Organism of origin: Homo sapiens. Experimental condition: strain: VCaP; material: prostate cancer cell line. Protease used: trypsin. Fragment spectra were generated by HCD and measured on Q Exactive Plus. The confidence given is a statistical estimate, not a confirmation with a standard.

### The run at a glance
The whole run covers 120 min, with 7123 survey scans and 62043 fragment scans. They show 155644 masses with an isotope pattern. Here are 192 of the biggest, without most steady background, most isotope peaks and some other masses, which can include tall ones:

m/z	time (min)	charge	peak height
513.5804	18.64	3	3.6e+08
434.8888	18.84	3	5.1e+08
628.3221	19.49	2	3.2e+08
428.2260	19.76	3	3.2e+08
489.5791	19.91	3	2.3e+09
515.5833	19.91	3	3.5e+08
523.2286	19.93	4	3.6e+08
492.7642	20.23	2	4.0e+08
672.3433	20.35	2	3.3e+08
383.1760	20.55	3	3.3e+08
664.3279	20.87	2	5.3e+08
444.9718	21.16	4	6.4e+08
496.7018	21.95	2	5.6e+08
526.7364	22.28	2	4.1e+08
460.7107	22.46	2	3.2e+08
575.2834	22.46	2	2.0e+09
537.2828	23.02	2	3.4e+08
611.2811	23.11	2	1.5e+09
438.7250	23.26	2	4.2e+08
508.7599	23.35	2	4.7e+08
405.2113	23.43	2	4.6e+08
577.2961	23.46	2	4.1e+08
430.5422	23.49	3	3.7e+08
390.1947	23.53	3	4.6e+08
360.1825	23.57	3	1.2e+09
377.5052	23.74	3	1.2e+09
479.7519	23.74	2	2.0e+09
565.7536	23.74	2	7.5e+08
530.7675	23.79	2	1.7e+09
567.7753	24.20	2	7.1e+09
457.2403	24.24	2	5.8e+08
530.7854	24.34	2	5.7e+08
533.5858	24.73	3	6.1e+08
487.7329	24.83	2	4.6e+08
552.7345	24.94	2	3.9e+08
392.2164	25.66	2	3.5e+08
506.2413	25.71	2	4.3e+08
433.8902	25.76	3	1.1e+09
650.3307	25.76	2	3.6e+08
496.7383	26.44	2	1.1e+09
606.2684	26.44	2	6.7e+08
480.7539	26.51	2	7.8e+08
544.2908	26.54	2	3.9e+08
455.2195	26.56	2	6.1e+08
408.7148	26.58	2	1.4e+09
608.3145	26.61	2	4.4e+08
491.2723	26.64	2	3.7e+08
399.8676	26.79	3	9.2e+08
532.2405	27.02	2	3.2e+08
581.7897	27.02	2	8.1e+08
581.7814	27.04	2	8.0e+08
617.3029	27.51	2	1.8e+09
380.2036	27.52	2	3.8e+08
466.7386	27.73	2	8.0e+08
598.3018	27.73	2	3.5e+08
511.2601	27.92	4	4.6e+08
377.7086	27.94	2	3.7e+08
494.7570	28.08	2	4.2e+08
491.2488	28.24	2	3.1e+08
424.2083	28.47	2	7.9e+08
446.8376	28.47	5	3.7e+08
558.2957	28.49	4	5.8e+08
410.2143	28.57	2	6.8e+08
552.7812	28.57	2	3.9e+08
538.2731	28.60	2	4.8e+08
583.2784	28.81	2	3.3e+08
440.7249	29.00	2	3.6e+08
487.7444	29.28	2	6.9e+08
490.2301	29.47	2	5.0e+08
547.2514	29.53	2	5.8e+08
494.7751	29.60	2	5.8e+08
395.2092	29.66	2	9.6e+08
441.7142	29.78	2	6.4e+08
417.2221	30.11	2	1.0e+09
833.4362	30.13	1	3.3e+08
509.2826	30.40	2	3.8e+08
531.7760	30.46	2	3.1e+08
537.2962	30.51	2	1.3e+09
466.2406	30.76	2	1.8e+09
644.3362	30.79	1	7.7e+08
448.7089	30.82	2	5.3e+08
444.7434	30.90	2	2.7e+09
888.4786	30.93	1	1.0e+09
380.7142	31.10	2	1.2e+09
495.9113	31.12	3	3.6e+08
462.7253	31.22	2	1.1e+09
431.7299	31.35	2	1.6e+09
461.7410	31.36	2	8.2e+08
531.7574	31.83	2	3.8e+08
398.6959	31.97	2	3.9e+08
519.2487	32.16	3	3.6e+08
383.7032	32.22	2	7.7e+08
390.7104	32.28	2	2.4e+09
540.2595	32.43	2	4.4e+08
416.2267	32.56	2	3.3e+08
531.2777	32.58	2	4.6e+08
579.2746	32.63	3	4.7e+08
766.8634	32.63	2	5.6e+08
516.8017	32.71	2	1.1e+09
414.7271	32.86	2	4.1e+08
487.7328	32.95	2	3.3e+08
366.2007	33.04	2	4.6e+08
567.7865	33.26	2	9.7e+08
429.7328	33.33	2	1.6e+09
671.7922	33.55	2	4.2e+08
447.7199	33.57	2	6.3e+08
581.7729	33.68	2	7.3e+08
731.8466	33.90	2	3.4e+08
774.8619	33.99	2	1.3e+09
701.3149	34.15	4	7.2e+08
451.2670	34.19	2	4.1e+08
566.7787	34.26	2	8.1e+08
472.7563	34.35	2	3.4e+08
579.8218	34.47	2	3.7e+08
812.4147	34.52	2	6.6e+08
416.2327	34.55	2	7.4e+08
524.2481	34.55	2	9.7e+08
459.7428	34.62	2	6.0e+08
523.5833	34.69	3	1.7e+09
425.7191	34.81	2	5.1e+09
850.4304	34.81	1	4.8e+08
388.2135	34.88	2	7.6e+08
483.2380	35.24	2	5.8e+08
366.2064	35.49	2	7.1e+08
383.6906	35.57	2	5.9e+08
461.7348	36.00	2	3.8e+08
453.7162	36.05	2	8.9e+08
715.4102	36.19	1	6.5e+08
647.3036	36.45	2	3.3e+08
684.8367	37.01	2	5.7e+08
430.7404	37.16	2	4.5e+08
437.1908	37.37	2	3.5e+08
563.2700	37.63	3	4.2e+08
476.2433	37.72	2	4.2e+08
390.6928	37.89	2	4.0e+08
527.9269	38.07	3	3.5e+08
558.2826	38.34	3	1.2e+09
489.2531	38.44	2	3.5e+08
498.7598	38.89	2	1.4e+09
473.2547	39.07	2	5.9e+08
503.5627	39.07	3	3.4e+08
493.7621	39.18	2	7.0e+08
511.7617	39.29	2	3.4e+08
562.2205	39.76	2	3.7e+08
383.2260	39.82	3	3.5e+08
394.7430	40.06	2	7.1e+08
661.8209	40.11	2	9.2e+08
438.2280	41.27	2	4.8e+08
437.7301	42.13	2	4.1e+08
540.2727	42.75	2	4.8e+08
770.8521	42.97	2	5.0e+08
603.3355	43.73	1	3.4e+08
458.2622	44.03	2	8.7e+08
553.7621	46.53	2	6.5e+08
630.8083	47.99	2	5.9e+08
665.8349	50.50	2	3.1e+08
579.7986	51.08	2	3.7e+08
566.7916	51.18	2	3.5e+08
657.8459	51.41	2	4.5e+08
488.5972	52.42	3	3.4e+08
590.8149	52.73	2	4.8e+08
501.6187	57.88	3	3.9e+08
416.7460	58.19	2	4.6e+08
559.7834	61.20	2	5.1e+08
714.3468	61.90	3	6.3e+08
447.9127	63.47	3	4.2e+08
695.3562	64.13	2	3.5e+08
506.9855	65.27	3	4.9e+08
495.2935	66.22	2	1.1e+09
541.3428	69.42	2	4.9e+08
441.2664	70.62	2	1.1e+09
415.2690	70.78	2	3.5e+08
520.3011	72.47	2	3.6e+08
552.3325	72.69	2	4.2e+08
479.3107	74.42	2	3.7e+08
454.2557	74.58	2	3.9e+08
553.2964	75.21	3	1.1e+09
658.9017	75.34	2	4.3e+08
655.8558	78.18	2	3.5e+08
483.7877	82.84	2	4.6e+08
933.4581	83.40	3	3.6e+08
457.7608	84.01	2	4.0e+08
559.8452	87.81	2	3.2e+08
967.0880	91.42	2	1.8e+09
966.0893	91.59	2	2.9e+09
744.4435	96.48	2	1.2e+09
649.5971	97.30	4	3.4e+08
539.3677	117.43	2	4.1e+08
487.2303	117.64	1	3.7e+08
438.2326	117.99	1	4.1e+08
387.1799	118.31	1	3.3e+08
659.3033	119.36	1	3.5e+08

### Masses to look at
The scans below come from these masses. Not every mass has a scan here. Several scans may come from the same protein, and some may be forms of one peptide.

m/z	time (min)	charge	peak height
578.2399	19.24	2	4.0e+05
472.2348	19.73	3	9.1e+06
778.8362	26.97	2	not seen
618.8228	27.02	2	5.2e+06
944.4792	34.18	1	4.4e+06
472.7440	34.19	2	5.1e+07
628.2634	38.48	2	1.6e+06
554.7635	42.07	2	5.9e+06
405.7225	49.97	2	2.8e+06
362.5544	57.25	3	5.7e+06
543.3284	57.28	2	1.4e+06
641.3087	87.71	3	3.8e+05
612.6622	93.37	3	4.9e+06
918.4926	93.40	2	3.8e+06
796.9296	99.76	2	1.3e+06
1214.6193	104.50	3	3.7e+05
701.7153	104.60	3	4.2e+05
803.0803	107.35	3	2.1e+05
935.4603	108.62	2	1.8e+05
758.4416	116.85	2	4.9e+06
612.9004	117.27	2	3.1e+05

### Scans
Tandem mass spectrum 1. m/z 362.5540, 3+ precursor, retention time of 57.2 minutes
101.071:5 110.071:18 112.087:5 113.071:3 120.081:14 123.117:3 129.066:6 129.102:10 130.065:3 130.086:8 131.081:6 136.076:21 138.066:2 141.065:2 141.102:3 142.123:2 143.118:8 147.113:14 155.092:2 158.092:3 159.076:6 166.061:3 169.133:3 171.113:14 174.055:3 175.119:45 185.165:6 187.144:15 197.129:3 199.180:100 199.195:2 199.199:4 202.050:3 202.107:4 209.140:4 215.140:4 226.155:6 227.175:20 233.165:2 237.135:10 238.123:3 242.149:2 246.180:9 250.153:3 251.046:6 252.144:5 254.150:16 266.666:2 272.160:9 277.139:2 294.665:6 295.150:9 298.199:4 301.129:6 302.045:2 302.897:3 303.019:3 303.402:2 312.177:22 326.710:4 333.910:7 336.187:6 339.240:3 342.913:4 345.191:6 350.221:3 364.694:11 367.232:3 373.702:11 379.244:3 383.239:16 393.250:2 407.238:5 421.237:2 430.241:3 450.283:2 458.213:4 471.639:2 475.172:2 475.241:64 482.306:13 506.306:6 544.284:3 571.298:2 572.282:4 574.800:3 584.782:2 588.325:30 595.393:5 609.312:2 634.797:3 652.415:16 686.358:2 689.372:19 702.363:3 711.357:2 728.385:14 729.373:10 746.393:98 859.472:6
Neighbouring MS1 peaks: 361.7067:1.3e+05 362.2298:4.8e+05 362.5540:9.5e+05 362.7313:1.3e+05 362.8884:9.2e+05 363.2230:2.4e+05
Fragment matches:
  175.12 y1+ +R
  312.18 y2+ +H
  475.24 y3+ +Y
  238.12 y3++
  588.33 y4+ +L
  294.67 y4++
  689.37 y5+ +T
  345.19 y5++
  746.39 y6+ +G
  373.70 y6++
  859.47 y7+ +I
  430.24 y7++
  227.18 b2+ +LL
  158.09 y1-NH3+
  295.15 y2-NH3+
  458.21 y3-NH3+
  571.30 y4-NH3+
  336.19 y5-H2O++
  728.39 y6-H2O+
  729.37 y6-NH3+
  364.69 y6-H2O++
  421.24 y7-H2O++
  199.18 a2+
  131.08 internal GT-CO
  141.07 internal GT-H2O
  143.12 internal IG-CO
  159.08 internal GT
  171.11 internal IG
  187.14 internal TL-CO
  197.13 internal TL-H2O
  215.14 internal TL
  254.15 internal IGT-H2O
  272.16 internal IGT
  301.13 internal YH
  110.07 immonium H
  112.09 immonium R-NH3
  136.08 immonium Y
Rank 1: LLIGTLYHR (prob. 99%)
From: Serum paraoxonase/arylesterase 2 (PON2, Q15165)

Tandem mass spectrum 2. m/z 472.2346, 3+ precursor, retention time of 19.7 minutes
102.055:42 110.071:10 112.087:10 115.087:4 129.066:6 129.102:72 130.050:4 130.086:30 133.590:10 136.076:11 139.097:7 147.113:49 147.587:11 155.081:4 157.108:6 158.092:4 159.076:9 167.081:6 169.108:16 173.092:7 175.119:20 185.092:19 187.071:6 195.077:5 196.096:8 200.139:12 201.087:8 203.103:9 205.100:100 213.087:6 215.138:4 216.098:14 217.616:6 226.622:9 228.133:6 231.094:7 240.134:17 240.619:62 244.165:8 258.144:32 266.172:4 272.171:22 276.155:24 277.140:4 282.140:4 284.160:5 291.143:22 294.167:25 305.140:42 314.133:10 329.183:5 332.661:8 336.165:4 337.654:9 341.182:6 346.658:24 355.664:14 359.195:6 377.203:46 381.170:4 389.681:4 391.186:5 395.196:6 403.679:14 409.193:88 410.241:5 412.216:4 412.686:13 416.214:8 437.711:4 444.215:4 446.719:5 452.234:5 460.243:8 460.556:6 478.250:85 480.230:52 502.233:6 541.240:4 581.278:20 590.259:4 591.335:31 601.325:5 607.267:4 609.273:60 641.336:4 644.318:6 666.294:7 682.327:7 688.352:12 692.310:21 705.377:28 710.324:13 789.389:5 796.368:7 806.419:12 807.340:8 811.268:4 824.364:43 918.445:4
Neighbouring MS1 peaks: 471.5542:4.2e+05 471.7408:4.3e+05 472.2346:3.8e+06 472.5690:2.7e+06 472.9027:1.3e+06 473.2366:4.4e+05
Fragment matches:
  147.11 y1+ +K
  276.16 y2+ +E
  377.20 y3+ +T
  478.25 y4+ +T
  591.34 y5+ +I
  705.38 y6+ +N
  806.42 y7+ +T
  294.17 b2+ +RH
  147.59 b2++
  409.19 b3+ +D
  205.10 b3++
  480.23 b4+ +A
  240.62 b4++
  609.27 b5+ +E
  305.14 b5++
  710.32 b6+ +T
  355.66 b6++
  824.36 b7+ +N
  412.69 b7++
  129.10 y1-H2O+
  130.09 y1-NH3+
  258.14 y2-H2O+
  359.20 y3-H2O+
  460.24 y4-H2O+
  688.35 y6-NH3+
  918.45 y8-NH3+
  277.14 b2-NH3+
  391.19 b3-H2O+
  196.10 b3-H2O++
  692.31 b6-H2O+
  346.66 b6-H2O++
  807.34 b7-NH3+
  403.68 b7-H2O++
  266.17 a2+
  452.23 a4+
  581.28 a5+
  682.33 a6+
  796.37 a7+
  159.08 internal DA-CO
  173.09 internal AE-CO
  185.09 internal TT-H2O
  187.07 internal DA
  200.14 internal NI-CO
  201.09 internal AE
  203.10 internal TT
  215.14 internal IT
  216.10 internal TN
  228.13 internal NI
  329.18 internal TNI
  102.06 immonium E
  110.07 immonium H
  112.09 immonium R-NH3
Rank 1: RHDAETNITTEK (prob. 99%)
From: Kinesin-like protein KIF1A (KIF1A, Q12756)

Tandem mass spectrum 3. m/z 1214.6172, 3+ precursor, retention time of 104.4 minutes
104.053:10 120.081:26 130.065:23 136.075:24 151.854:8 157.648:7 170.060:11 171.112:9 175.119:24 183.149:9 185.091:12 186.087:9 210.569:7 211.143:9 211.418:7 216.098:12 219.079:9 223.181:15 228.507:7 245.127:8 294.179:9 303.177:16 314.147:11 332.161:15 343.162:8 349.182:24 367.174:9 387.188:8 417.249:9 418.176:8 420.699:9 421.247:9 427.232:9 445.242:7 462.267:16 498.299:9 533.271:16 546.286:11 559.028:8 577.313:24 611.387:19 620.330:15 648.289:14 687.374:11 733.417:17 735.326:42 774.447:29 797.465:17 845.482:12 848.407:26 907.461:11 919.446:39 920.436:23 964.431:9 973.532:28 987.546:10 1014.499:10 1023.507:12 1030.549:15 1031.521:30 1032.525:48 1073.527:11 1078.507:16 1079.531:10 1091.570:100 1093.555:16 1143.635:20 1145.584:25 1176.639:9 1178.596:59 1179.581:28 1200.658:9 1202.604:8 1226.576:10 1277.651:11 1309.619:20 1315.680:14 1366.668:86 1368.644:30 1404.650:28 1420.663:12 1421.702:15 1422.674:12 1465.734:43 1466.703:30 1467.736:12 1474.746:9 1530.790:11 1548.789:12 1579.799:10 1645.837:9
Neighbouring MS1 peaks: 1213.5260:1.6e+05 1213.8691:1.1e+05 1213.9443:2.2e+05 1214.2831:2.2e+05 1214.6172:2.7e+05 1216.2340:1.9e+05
Fragment matches:
  175.12 y1+ +R
  349.18 y3+ +SS
  462.27 y4+ +L
  620.33 y6+ +SA
  733.42 y7+ +L
  1091.57 y11+
  546.29 y11++
  1178.60 y12+ +S
  1309.62 y13+ +M
  1366.67 y14+ +G
  1465.73 y15+ +V
  498.30 b4+
  611.39 b5+ +L
  774.45 b6+ +Y
  845.48 b7+ +A
  973.53 b8+ +Q
  1030.55 b9+ +G
  1143.64 b10+ +L
  1200.66 b11+ +G
  1315.68 b12+ +D
  1031.52 b19++
  245.13 y2-NH3+
  332.16 y3-NH3+
  445.24 y4-NH3+
  1079.53 b20-NH3++
  171.11 internal GL
  185.09 internal SP
  186.09 internal QG
  216.10 internal TN
  219.08 internal MS
  343.16 internal GLGD
  387.19 internal GDIT
  418.18 internal MTNA
  104.05 immonium M
  136.08 immonium Y
Rank 1: LRDLLYAQGLGDITDMTNALVGMSPSSSLSALSSR with an M+2 precursor (prob. 90%); alternatively LRDLLYAQGLGDITDMTN[Deamidated]ALVGMSPSSSLSALSSR with an M+1 precursor (prob. 5%)
From: Kinesin-like protein KIF1A (KIF1A, Q12756)

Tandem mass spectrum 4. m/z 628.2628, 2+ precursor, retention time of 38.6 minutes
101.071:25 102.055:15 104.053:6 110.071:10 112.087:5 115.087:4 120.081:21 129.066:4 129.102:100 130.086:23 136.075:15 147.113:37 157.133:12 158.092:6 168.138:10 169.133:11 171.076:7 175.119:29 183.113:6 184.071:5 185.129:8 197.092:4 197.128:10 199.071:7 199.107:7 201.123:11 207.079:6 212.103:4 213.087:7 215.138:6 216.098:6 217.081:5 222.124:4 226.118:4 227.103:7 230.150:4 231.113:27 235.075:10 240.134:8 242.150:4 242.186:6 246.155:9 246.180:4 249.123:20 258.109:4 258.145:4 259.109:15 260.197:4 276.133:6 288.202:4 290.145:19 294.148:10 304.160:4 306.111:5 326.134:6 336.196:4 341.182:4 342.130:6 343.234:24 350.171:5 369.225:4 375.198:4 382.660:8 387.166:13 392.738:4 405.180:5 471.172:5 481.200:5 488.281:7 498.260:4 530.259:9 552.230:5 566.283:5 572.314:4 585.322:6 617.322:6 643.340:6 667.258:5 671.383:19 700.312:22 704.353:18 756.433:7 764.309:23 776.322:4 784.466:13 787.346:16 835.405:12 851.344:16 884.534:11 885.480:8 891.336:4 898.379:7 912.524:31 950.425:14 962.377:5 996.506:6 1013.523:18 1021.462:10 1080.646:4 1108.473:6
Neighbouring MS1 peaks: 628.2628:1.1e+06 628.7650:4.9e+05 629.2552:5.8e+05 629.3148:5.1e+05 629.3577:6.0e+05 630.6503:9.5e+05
Fragment matches:
  175.12 y1+ +R
  246.16 y2+ +A
  375.20 y3+ +E
  488.28 y4+ +I
  617.32 y5+ +E
  704.35 y6+ +S
  835.41 y7+ +M
  950.43 y8+ +D
  1021.46 y9+ +A
  235.08 b2+ +M[Oxidation]S
  306.11 b3+ +A
  158.09 y1-NH3+
  171.08 b2-CH4SO+
  207.08 a2+
  102.06 immonium E
  104.05 immonium M
  112.09 immonium R-NH3
Rank 1: M[Oxidation]SADMSEIEAR (prob. 90%)
From: Mitogen-activated protein kinase kinase kinase 7 (MAP3K7, O43318)

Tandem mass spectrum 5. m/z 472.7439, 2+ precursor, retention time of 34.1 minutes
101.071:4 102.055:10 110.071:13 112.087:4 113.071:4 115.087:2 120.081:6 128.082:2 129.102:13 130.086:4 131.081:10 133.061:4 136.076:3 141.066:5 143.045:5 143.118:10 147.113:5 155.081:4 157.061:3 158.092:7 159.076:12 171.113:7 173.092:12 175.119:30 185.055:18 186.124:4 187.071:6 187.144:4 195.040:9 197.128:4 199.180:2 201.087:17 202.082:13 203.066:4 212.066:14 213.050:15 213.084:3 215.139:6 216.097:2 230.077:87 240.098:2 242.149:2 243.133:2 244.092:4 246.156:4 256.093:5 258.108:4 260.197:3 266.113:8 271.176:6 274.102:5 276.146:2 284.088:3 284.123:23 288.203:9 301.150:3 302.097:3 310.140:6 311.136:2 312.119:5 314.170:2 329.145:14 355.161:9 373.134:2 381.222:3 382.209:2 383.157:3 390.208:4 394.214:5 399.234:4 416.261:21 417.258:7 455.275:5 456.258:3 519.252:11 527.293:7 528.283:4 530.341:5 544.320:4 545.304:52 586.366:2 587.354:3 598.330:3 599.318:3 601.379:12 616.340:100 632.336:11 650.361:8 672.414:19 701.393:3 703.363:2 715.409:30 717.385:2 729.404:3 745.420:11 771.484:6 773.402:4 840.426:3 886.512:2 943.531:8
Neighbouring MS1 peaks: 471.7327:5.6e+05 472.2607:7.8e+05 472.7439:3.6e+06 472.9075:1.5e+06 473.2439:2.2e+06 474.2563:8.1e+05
Fragment matches:
  175.12 y1+ +R
  288.20 y2+ +L
  416.26 y3+ +Q
  545.30 y4+ +E
  616.34 y5+ +A
  715.41 y6+ +V
  230.08 b2+ +DN
  329.15 b3+ +V
  158.09 y1-NH3+
  271.18 y2-NH3+
  399.23 y3-NH3+
  527.29 y4-H2O+
  598.33 y5-H2O+
  599.32 y5-NH3+
  212.07 b2-H2O+
  213.05 b2-NH3+
  311.14 b3-H2O+
  312.12 b3-NH3+
  383.16 b4-NH3+
  202.08 a2+
  301.15 a3+
  143.12 internal VA-CO
  171.11 internal VA
  173.09 internal AE-CO
  201.09 internal AE
  240.10 internal EQ-H2O
  242.15 internal QL
  258.11 internal EQ
  101.07 immonium Q
  102.06 immonium E
  112.09 immonium R-NH3
Rank 1: DNVAEQLR (prob. 99%)
From: Prostaglandin reductase 2 (PTGR2, Q8N8N7)

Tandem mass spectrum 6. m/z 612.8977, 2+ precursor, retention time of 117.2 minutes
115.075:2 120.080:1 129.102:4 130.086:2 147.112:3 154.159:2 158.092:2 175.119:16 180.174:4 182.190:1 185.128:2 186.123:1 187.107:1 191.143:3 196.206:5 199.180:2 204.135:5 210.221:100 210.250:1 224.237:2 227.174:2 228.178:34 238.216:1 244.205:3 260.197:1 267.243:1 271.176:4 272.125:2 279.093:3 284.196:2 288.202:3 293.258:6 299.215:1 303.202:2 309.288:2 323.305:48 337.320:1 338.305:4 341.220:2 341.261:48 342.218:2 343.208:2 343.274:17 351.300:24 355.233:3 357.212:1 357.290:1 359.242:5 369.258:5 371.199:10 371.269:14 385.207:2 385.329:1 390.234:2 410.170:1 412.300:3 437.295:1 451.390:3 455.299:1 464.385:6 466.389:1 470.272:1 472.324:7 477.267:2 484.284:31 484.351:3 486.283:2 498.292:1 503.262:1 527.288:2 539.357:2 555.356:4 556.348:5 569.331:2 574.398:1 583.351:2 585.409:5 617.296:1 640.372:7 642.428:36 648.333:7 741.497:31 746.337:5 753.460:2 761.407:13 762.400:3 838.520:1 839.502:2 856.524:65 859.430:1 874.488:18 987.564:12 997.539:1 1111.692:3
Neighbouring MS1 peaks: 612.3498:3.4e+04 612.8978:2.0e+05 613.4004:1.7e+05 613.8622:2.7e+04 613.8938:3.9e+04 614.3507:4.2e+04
Fragment matches:
  175.12 y1+ +R
  288.20 y2+ +L
  359.24 y3+ +A
  472.32 y4+ +L
  585.41 y5+ +L
  185.13 b2+ +AL
  355.23 b4+ +LG
  640.37 b6+ +ER
  753.46 b7+ +L
  158.09 y1-NH3+
  271.18 y2-NH3+
  342.22 y3-NH3+
  455.30 y4-NH3+
Rank 1: ALLGERLLALR (prob. 90%)
From: Serum paraoxonase/arylesterase 2 (PON2, Q15165)

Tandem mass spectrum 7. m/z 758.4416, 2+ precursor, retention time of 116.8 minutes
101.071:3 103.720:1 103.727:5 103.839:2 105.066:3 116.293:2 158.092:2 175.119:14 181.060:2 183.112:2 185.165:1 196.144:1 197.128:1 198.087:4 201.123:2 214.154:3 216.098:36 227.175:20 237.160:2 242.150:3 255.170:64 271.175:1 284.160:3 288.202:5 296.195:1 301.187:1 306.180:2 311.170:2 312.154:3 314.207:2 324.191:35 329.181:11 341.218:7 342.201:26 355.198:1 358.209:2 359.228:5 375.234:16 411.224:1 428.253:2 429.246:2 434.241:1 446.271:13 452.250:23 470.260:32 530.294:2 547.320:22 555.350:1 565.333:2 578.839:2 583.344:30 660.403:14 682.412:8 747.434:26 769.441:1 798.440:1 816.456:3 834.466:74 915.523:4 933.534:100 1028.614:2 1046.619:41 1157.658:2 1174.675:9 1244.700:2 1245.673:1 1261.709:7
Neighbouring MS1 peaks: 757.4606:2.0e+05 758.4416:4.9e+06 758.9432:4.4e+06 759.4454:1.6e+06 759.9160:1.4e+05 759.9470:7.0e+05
Fragment matches:
  175.12 y1+ +R
  288.20 y2+ +L
  375.23 y3+ +S
  446.27 y4+ +A
  547.32 y5+ +T
  660.40 y6+ +I
  747.43 y7+ +S
  834.47 y8+ +S
  933.53 y9+ +V
  1046.62 y10+ +I
  1174.68 y11+ +Q
  1261.71 y12+ +S
  255.17 b2+ +[Formyl]-LI
  342.20 b3+ +S
  470.26 b4+ +Q
  583.34 b5+ +I
  682.41 b6+ +V
  769.44 b7+ +S
  158.09 y1-NH3+
  271.18 y2-NH3+
  358.21 y3-NH3+
  429.25 y4-NH3+
  530.29 y5-NH3+
  816.46 y8-H2O+
  915.52 y9-H2O+
  1028.61 y10-H2O+
  1157.66 y11-NH3+
  578.84 y11-H2O++
  237.16 b2-H2O+
  324.19 b3-H2O+
  452.25 b4-H2O+
  565.33 b5-H2O+
  227.18 a2+
  314.21 a3+
  555.35 a5+
  183.11 internal IS-H2O
  198.09 internal SQ-H2O
  201.12 internal IS
  214.15 internal QI-CO
  216.10 internal SQ
  242.15 internal QI
  311.17 internal ISQ-H2O
  329.18 internal ISQ
  341.22 internal QIV
  428.25 internal SQIV
  101.07 immonium Q
Rank 1: [Formyl]-LISQIVSSITASLR (prob. 85%)
From: Tubulin alpha-1B chain (TUBA1B, P68363) (or a close relative)

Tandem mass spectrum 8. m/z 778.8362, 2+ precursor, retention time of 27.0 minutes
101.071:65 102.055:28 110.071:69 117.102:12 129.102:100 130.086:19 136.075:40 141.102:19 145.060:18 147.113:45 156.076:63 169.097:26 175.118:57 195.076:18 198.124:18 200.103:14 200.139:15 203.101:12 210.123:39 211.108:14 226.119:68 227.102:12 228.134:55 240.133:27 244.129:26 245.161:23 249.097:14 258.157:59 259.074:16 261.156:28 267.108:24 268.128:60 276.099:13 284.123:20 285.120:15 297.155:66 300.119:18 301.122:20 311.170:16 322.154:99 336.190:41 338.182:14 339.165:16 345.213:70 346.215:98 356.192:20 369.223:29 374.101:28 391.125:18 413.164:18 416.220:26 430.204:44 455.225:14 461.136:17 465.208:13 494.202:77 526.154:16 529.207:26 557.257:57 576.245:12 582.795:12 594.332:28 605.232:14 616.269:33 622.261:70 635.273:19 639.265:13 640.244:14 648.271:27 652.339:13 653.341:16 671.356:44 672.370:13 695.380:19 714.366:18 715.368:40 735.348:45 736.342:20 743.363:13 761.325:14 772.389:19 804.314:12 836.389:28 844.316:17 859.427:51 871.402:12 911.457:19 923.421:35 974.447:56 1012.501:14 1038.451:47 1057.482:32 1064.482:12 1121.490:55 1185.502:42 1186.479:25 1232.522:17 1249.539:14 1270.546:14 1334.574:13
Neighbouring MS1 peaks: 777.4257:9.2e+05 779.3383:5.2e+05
Fragment matches:
  175.12 y1+ +R
  322.15 y2+ +M[Oxidation]
  494.20 y4+ +GD
  622.26 y5+ +Q
  735.35 y6+ +L
  836.39 y7+ +T
  923.42 y8+ +S
  1038.45 y9+ +D
  145.06 b2+ +GS
  244.13 b3+ +V
  258.16 y2-CH4SO+
  430.20 y4-CH4SO+
  605.23 y5-NH3+
  772.39 y7-CH4SO+
  859.43 y8-CH4SO+
  974.45 y9-CH4SO+
  1121.49 y10-CH4SO+
  1249.54 y11-CH4SO+
  648.27 y11-H2O++
  226.12 b3-H2O+
  455.23 b5-CH4SO+
  804.31 b8-H2O+
  391.13 internal QM[Oxidation]D
  101.07 immonium Q
Rank 1: GSVQM[Oxidation]DSTLQGDM[Oxidation]R (prob. 99%)
From: Eukaryotic translation initiation factor 2D (EIF2D, P41214)

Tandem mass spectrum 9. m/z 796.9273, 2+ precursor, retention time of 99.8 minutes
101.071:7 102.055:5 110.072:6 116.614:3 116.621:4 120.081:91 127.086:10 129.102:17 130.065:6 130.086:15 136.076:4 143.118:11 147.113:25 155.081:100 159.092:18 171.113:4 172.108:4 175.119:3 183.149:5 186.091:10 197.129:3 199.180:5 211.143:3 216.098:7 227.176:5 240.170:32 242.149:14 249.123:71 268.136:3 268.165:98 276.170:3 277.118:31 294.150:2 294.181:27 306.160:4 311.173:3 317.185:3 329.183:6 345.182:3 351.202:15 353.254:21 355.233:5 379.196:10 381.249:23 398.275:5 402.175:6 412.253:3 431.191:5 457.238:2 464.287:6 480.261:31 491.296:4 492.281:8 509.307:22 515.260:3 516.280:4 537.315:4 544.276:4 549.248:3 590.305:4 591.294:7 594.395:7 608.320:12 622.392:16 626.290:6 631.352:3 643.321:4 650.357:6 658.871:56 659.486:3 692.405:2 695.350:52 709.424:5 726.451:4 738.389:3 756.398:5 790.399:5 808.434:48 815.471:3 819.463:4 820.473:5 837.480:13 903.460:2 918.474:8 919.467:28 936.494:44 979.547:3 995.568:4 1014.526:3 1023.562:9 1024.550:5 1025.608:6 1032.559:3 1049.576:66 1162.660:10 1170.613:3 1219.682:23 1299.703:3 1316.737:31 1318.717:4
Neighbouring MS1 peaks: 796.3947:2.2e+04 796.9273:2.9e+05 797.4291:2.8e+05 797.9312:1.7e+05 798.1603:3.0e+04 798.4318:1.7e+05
Fragment matches:
  147.11 y1+ +K
  294.18 y2+ +F
  480.26 y3+ +W
  608.32 y4+ +Q
  695.35 y5+ +S
  808.43 y6+ +L
  936.49 y7+ +Q
  1049.58 y8+ +L
  1162.66 y9+ +I
  1219.68 y10+ +G
  1316.74 y11+ +P
  658.87 y11++
  277.12 b2+ +FE
  431.19 b4+ +PG
  544.28 b5+ +I
  129.10 y1-H2O+
  130.09 y1-NH3+
  276.17 y2-H2O+
  590.31 y4-H2O+
  591.29 y4-NH3+
  918.47 y7-H2O+
  919.47 y7-NH3+
  1032.56 y8-NH3+
  1299.70 y11-NH3+
  650.36 y11-NH3++
  249.12 a2+
  516.28 a5+
  127.09 internal PG-CO
  143.12 internal GI-CO
  155.08 internal PG
  171.11 internal GI
  199.18 internal IL-CO
  216.10 internal SQ
  227.18 internal IL
  242.15 internal LQ
  268.17 internal PGI
  311.17 internal QLS-H2O
  329.18 internal QLS
  355.23 internal ILQ
  381.25 internal PGIL
  402.18 internal SQW
  412.25 internal GILQ
  457.24 internal QLSQ
  509.31 internal PGILQ
  515.26 internal LSQW
  549.25 internal SQWF
  622.39 internal PGILQL
  101.07 immonium Q
  102.06 immonium E
  120.08 immonium F
  159.09 immonium W
Rank 1: FEPGILQLSQWFK (prob. 99%)
From: Prostaglandin reductase 2 (PTGR2, Q8N8N7)

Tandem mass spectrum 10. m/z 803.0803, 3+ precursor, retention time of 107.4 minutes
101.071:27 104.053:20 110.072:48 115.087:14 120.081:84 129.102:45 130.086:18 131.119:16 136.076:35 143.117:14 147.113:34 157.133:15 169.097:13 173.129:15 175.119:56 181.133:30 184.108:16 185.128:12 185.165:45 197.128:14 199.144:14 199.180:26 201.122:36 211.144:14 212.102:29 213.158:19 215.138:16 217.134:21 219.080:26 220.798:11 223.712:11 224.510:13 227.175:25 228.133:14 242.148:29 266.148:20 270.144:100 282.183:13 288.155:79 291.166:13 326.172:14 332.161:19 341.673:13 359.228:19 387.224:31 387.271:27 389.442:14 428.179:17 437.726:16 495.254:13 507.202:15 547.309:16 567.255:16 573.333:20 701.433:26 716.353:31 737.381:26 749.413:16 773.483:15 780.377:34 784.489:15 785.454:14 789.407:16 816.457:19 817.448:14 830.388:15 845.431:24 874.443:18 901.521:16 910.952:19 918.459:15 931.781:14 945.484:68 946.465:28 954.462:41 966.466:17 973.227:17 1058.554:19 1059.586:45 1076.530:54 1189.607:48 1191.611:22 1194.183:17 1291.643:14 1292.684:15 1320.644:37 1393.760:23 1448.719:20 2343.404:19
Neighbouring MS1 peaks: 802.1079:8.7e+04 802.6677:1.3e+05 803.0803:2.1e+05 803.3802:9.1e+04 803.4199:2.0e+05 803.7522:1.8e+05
Fragment matches:
  175.12 y1+ +R
  387.27 y3+ +LV
  573.33 y5+ +AD
  701.43 y6+ +K
  816.46 y7+ +D
  945.48 y8+ +E
  1076.53 y9+ +M
  1189.61 y10+ +L
  1320.64 y11+ +M
  1448.72 y12+ +Q
  845.43 y14++ +LQ
  910.95 y15++ +M
  954.46 y16++ +S
  288.16 b3+ +SSL
  387.22 b4+ +V
  716.35 y12-NH3++
  780.38 y13-NH3++
  270.14 b3-H2O+
  359.23 a4+
  332.16 internal LSM
  101.07 immonium Q
  104.05 immonium M
Rank 1: SSLVLSMLQQMLMEDKADLVR (prob. 90%)
From: RAB11-binding protein RELCH (RELCH, Q9P260)

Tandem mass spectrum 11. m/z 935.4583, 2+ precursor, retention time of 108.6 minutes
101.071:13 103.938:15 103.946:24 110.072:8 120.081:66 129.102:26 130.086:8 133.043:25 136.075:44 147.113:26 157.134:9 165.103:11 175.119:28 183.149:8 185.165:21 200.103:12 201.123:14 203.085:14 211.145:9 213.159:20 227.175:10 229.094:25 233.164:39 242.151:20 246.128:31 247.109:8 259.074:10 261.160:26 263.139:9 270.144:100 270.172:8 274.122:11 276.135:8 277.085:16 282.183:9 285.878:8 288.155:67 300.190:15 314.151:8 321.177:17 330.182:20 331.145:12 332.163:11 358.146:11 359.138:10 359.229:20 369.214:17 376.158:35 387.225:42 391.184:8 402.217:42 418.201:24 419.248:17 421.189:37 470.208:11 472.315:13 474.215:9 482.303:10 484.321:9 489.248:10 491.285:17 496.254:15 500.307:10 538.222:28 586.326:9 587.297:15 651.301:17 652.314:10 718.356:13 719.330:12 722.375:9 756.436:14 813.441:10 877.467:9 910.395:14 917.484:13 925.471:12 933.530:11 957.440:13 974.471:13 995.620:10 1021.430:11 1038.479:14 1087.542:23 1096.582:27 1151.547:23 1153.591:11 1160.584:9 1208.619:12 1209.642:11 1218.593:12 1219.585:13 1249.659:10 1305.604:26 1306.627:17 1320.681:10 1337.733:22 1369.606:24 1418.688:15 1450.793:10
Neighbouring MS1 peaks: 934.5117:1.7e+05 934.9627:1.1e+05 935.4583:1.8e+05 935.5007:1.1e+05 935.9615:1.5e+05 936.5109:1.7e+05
Fragment matches:
  147.11 y1+ +K
  391.18 y3+ +ED
  538.22 y4+ +M[Oxidation]
  651.30 y5+ +L
  910.40 y7+ +QM
  1151.55 y9+ +LQ
  1369.61 y11+ +SM
  288.16 b3+ +SSL
  387.23 b4+ +V
  500.31 b5+ +L
  129.10 y1-H2O+
  130.09 y1-NH3+
  1021.43 y8-NH3+
  1087.54 y9-CH4SO+
  1218.59 y10-CH4SO+
  270.14 b3-H2O+
  369.21 b4-H2O+
  482.30 b5-H2O+
  813.44 b8-H2O+
  359.23 a4+
  472.32 a5+
  282.18 internal SLV-H2O
  300.19 internal SLV
  314.15 internal LSM-H2O
  332.16 internal LSM
  101.07 immonium Q
Rank 1: SSLVLSMLQQMLM[Oxidation]EDK with an M+1 precursor (prob. 98%)
From: RAB11-binding protein RELCH (RELCH, Q9P260)

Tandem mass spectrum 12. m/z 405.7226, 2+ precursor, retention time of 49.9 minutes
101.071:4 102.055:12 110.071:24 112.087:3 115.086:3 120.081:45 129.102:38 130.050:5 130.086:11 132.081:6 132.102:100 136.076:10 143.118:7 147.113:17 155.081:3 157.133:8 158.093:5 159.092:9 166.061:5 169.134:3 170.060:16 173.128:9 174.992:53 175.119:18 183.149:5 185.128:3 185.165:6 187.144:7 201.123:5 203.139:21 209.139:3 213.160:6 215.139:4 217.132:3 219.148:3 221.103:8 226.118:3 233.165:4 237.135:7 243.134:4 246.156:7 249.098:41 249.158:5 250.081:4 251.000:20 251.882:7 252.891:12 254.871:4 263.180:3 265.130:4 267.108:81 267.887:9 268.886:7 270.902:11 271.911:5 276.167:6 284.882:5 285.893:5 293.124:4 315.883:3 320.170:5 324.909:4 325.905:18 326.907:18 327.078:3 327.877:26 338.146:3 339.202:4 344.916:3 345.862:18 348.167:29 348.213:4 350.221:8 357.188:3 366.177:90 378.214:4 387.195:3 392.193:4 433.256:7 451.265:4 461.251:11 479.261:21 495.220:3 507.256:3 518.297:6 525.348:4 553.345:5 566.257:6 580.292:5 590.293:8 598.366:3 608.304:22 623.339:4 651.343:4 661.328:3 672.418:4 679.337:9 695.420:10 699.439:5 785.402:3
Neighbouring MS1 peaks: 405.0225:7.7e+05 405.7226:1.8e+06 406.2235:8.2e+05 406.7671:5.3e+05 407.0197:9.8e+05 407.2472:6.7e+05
Fragment matches: nothing assigned
Rank 1: unassigned

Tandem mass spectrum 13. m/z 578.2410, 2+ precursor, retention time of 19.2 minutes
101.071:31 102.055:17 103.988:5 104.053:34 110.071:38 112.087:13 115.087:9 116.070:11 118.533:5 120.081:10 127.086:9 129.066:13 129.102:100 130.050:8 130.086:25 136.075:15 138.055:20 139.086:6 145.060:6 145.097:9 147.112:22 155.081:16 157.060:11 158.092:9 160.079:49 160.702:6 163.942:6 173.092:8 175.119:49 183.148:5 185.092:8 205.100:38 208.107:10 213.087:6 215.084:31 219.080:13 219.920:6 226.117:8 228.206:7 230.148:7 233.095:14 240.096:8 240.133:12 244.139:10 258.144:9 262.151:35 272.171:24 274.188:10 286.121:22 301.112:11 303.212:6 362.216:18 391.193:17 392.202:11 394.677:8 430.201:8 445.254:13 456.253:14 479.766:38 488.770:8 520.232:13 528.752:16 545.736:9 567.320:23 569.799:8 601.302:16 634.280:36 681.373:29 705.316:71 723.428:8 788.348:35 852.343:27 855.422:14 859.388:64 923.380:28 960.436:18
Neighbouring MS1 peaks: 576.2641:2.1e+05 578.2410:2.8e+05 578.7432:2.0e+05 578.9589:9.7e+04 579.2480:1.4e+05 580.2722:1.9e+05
Fragment matches:
  175.12 y1+ +R
  262.15 y2+ +S
  391.19 y3+ +E
  520.23 y4+ +E
  634.28 y5+ +N
  705.32 y6+ +A
  852.34 y7+ +M[Oxidation]
  923.38 y8+ +A
  233.10 b2+ +MT
  158.09 y1-NH3+
  244.14 y2-H2O+
  788.35 y7-CH4SO+
  859.39 y8-CH4SO+
  960.44 y9-CH4SO+
  215.08 b2-H2O+
  286.12 b3-H2O+
  205.10 a2+
  102.06 immonium E
  104.05 immonium M
  112.09 immonium R-NH3
Rank 1: MTAM[Oxidation]ANEESR (prob. 99%)
From: Coiled-coil domain-containing protein 93 (CCDC93, Q567U6)

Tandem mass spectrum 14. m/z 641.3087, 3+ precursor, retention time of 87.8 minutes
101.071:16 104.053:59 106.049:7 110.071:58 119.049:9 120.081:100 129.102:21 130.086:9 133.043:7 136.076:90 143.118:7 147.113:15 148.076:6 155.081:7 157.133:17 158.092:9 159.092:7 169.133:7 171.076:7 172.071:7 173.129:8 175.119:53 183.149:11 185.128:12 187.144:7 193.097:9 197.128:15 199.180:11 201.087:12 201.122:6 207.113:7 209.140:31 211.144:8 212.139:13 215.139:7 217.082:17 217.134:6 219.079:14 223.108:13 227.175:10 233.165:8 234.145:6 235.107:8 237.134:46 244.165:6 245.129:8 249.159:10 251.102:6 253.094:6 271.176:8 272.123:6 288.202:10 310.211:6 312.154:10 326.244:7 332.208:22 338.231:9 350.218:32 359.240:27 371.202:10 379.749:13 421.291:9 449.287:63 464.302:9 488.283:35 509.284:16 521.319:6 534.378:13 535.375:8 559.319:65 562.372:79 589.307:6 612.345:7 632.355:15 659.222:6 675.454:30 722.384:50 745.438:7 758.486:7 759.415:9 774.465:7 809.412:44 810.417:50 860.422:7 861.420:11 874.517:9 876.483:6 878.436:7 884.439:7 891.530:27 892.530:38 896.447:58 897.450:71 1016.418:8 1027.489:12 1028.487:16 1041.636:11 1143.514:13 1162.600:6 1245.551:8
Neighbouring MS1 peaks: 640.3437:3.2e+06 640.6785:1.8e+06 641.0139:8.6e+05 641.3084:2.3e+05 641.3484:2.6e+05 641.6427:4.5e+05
Fragment matches:
  147.11 y1+ +K
  234.15 y2+ +S
  371.20 y3+ +H
  612.35 y5+ +IQ
  759.42 y6+ +F
  659.22 b5+
  129.10 y1-H2O+
  130.09 y1-NH3+
  148.08 a1+
  101.07 immonium Q
  110.07 immonium H
  120.08 immonium F
  133.04 immonium C(cam)
Rank 1: [Formyl]-FC[Carbamidomethyl]ADHPFLFFIQHSK (prob. 40%); alternatively AEELQATYERENEAIR (prob. 5%)
From: Serpin B6 (SERPINB6, P35237), if the peptide is right

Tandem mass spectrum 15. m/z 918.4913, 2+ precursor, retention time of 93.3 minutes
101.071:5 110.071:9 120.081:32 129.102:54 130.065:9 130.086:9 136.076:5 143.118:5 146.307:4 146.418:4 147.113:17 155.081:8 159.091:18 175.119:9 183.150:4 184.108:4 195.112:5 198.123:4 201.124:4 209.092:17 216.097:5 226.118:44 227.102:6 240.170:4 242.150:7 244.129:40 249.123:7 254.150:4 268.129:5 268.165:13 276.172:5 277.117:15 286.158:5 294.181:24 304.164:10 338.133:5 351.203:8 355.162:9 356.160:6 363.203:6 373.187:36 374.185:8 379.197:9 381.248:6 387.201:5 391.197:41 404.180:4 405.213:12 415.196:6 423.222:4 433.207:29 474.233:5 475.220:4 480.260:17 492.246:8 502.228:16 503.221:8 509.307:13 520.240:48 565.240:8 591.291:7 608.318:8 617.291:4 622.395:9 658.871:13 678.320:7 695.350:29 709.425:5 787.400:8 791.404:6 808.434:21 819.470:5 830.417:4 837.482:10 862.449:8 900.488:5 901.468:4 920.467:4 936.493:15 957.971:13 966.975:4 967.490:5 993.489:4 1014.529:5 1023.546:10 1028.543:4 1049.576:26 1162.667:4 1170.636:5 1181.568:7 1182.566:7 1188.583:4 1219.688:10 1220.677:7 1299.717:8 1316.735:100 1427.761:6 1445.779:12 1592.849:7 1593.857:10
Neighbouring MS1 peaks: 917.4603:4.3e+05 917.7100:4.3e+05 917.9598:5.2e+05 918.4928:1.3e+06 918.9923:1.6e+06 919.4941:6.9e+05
Compared with scan 9, the neutral mass is about 243.13 Da heavier. The peaks in common include scan 9's y5+, y6+, y7+, y8+, y9+, y10+, y11+ and y11++. Shifted by that mass: scan 9's b2+ to 520.24 (b4+ here), b5+ to 787.40 (b7+ here).
Fragment matches:
  147.11 y1+ +K
  294.18 y2+ +F
  480.26 y3+ +W
  608.32 y4+ +Q
  695.35 y5+ +S
  808.43 y6+ +L
  936.49 y7+ +Q
  1049.58 y8+ +L
  1162.67 y9+ +I
  1219.69 y10+ +G
  1316.74 y11+ +P
  658.87 y11++
  1445.78 y12+ +E
  1592.85 y13+ +F
  244.13 b2+ +DK
  391.20 b3+ +F
  520.24 b4+ +E
  617.29 b5+ +P
  787.40 b7+ +GI
  900.49 b8+ +L
  1028.54 b9+ +Q
  129.10 y1-H2O+
  130.09 y1-NH3+
  276.17 y2-H2O+
  591.29 y4-NH3+
  678.32 y5-NH3+
  791.40 y6-NH3+
  1299.72 y11-NH3+
  1427.76 y12-H2O+
  226.12 b2-H2O+
  227.10 b2-NH3+
  373.19 b3-H2O+
  502.23 b4-H2O+
  363.20 a3+
  492.25 a4+
  155.08 internal PG
  201.12 internal LS
  216.10 internal SQ
  242.15 internal LQ
  249.12 internal FE-CO
  268.17 internal PGI
  277.12 internal FE
  381.25 internal PGIL
  387.20 internal KFE-H2O
  405.21 internal KFE
  509.31 internal PGILQ
  622.40 internal PGILQL
  101.07 immonium Q
  120.08 immonium F
  159.09 immonium W
  1593.86 y13+ isotope
Rank 1: DKFEPGILQLSQWFK (prob. 99%)
From: Prostaglandin reductase 2 (PTGR2, Q8N8N7)

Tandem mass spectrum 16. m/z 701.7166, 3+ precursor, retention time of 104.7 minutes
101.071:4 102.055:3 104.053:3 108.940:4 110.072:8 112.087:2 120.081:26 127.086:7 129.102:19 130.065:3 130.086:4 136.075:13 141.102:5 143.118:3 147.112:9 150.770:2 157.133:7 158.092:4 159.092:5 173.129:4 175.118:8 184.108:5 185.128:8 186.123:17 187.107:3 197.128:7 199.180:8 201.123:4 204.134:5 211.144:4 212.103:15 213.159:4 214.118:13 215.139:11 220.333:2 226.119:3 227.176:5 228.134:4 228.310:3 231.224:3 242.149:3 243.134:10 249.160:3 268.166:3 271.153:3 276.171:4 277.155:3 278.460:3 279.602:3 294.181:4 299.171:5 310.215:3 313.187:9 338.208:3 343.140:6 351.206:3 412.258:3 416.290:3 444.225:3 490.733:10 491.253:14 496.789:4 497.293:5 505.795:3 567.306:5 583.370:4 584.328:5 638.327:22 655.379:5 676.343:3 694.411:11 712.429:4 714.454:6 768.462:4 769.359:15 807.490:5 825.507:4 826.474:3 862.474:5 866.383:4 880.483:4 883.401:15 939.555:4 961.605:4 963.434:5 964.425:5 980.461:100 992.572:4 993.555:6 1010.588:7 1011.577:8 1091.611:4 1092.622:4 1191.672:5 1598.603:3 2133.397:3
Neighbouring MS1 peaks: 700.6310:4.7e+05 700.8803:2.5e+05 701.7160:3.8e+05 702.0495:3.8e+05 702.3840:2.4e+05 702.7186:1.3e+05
Fragment matches:
  175.12 y1+ +R
  276.17 y2+ +T
  491.25 y4+ +TN
  638.33 y5+ +F
  769.36 y6+ +M
  883.40 y7+ +N
  980.46 y8+ +P
  490.73 y8++
  243.13 b2+ +EL
  712.43 b6+
  825.51 b7+ +L
  939.56 b8+ +N
  1010.59 b9+ +A
  505.80 b9++
  158.09 y1-NH3+
  866.38 y7-NH3+
  963.43 y8-NH3+
  338.21 b3-H2O+
  694.41 b6-H2O+
  807.49 b7-H2O+
  992.57 b9-H2O+
  993.56 b9-NH3+
  496.79 b9-H2O++
  497.29 b9-NH3++
  102.06 a1+
  215.14 a2+
  157.13 internal AL-CO
  184.11 internal PN-CO
  185.13 internal AL
  199.18 internal LI-CO
  211.14 internal LP
  212.10 internal PN
  227.18 internal LI
  228.13 internal LN
  299.17 internal LNA
  343.14 internal PNM
  412.26 internal LLNA
  104.05 immonium M
  112.09 immonium R-NH3
  120.08 immonium F
Rank 1: ELIKDLLNALPNMFTNTR (prob. 99%)
From: Protein transport protein Sec24B (SEC24B, O95487)

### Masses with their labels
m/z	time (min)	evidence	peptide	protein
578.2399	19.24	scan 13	MTAM[Oxidation]ANEESR	CCDC93
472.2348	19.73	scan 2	RHDAETNITTEK	KIF1A
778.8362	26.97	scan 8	GSVQM[Oxidation]DSTLQGDM[Oxidation]R	EIF2D
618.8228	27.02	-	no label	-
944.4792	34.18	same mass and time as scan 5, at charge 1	DNVAEQLR	PTGR2
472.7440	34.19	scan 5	DNVAEQLR	PTGR2
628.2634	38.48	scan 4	M[Oxidation]SADMSEIEAR	MAP3K7
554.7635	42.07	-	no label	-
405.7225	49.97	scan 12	no label	-
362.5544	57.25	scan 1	LLIGTLYHR	PON2
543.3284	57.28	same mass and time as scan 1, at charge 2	LLIGTLYHR	PON2
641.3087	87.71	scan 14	[Formyl]-FC[Carbamidomethyl]ADHPFLFFIQHSK (only a guess)	SERPINB6, if the peptide is right
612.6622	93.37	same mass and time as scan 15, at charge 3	DKFEPGILQLSQWFK	PTGR2
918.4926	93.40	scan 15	DKFEPGILQLSQWFK	PTGR2
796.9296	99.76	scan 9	FEPGILQLSQWFK	PTGR2
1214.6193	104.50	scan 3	LRDLLYAQGLGDITDMTNALVGMSPSSSLSALSSR with an M+2 precursor	KIF1A
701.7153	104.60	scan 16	ELIKDLLNALPNMFTNTR	SEC24B
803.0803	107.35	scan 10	SSLVLSMLQQMLMEDKADLVR	RELCH
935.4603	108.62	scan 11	SSLVLSMLQQMLM[Oxidation]EDK with an M+1 precursor	RELCH
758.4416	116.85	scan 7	[Formyl]-LISQIVSSITASLR	TUBA1B (or a close relative)
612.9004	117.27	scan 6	ALLGERLLALR	PON2

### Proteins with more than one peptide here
- Scans 1 and 6: 2 peptides of Serum paraoxonase/arylesterase 2 (PON2, Q15165). These scans cover residues 15-25 and 340-348 of its 354 residues.
- Scans 2 and 3: 2 peptides of Kinesin-like protein KIF1A (KIF1A, Q12756). These scans cover residues 229-240 and 379-413 of its 1690 residues.
- Scans 5, 9 and 15: 3 peptides of Prostaglandin reductase 2 (PTGR2, Q8N8N7). These scans cover residues 211-218 and 294-308 of its 351 residues.
- Scans 10 and 11: 2 peptides of RAB11-binding protein RELCH (RELCH, Q9P260). These scans cover residues 637-657 of its 1216 residues.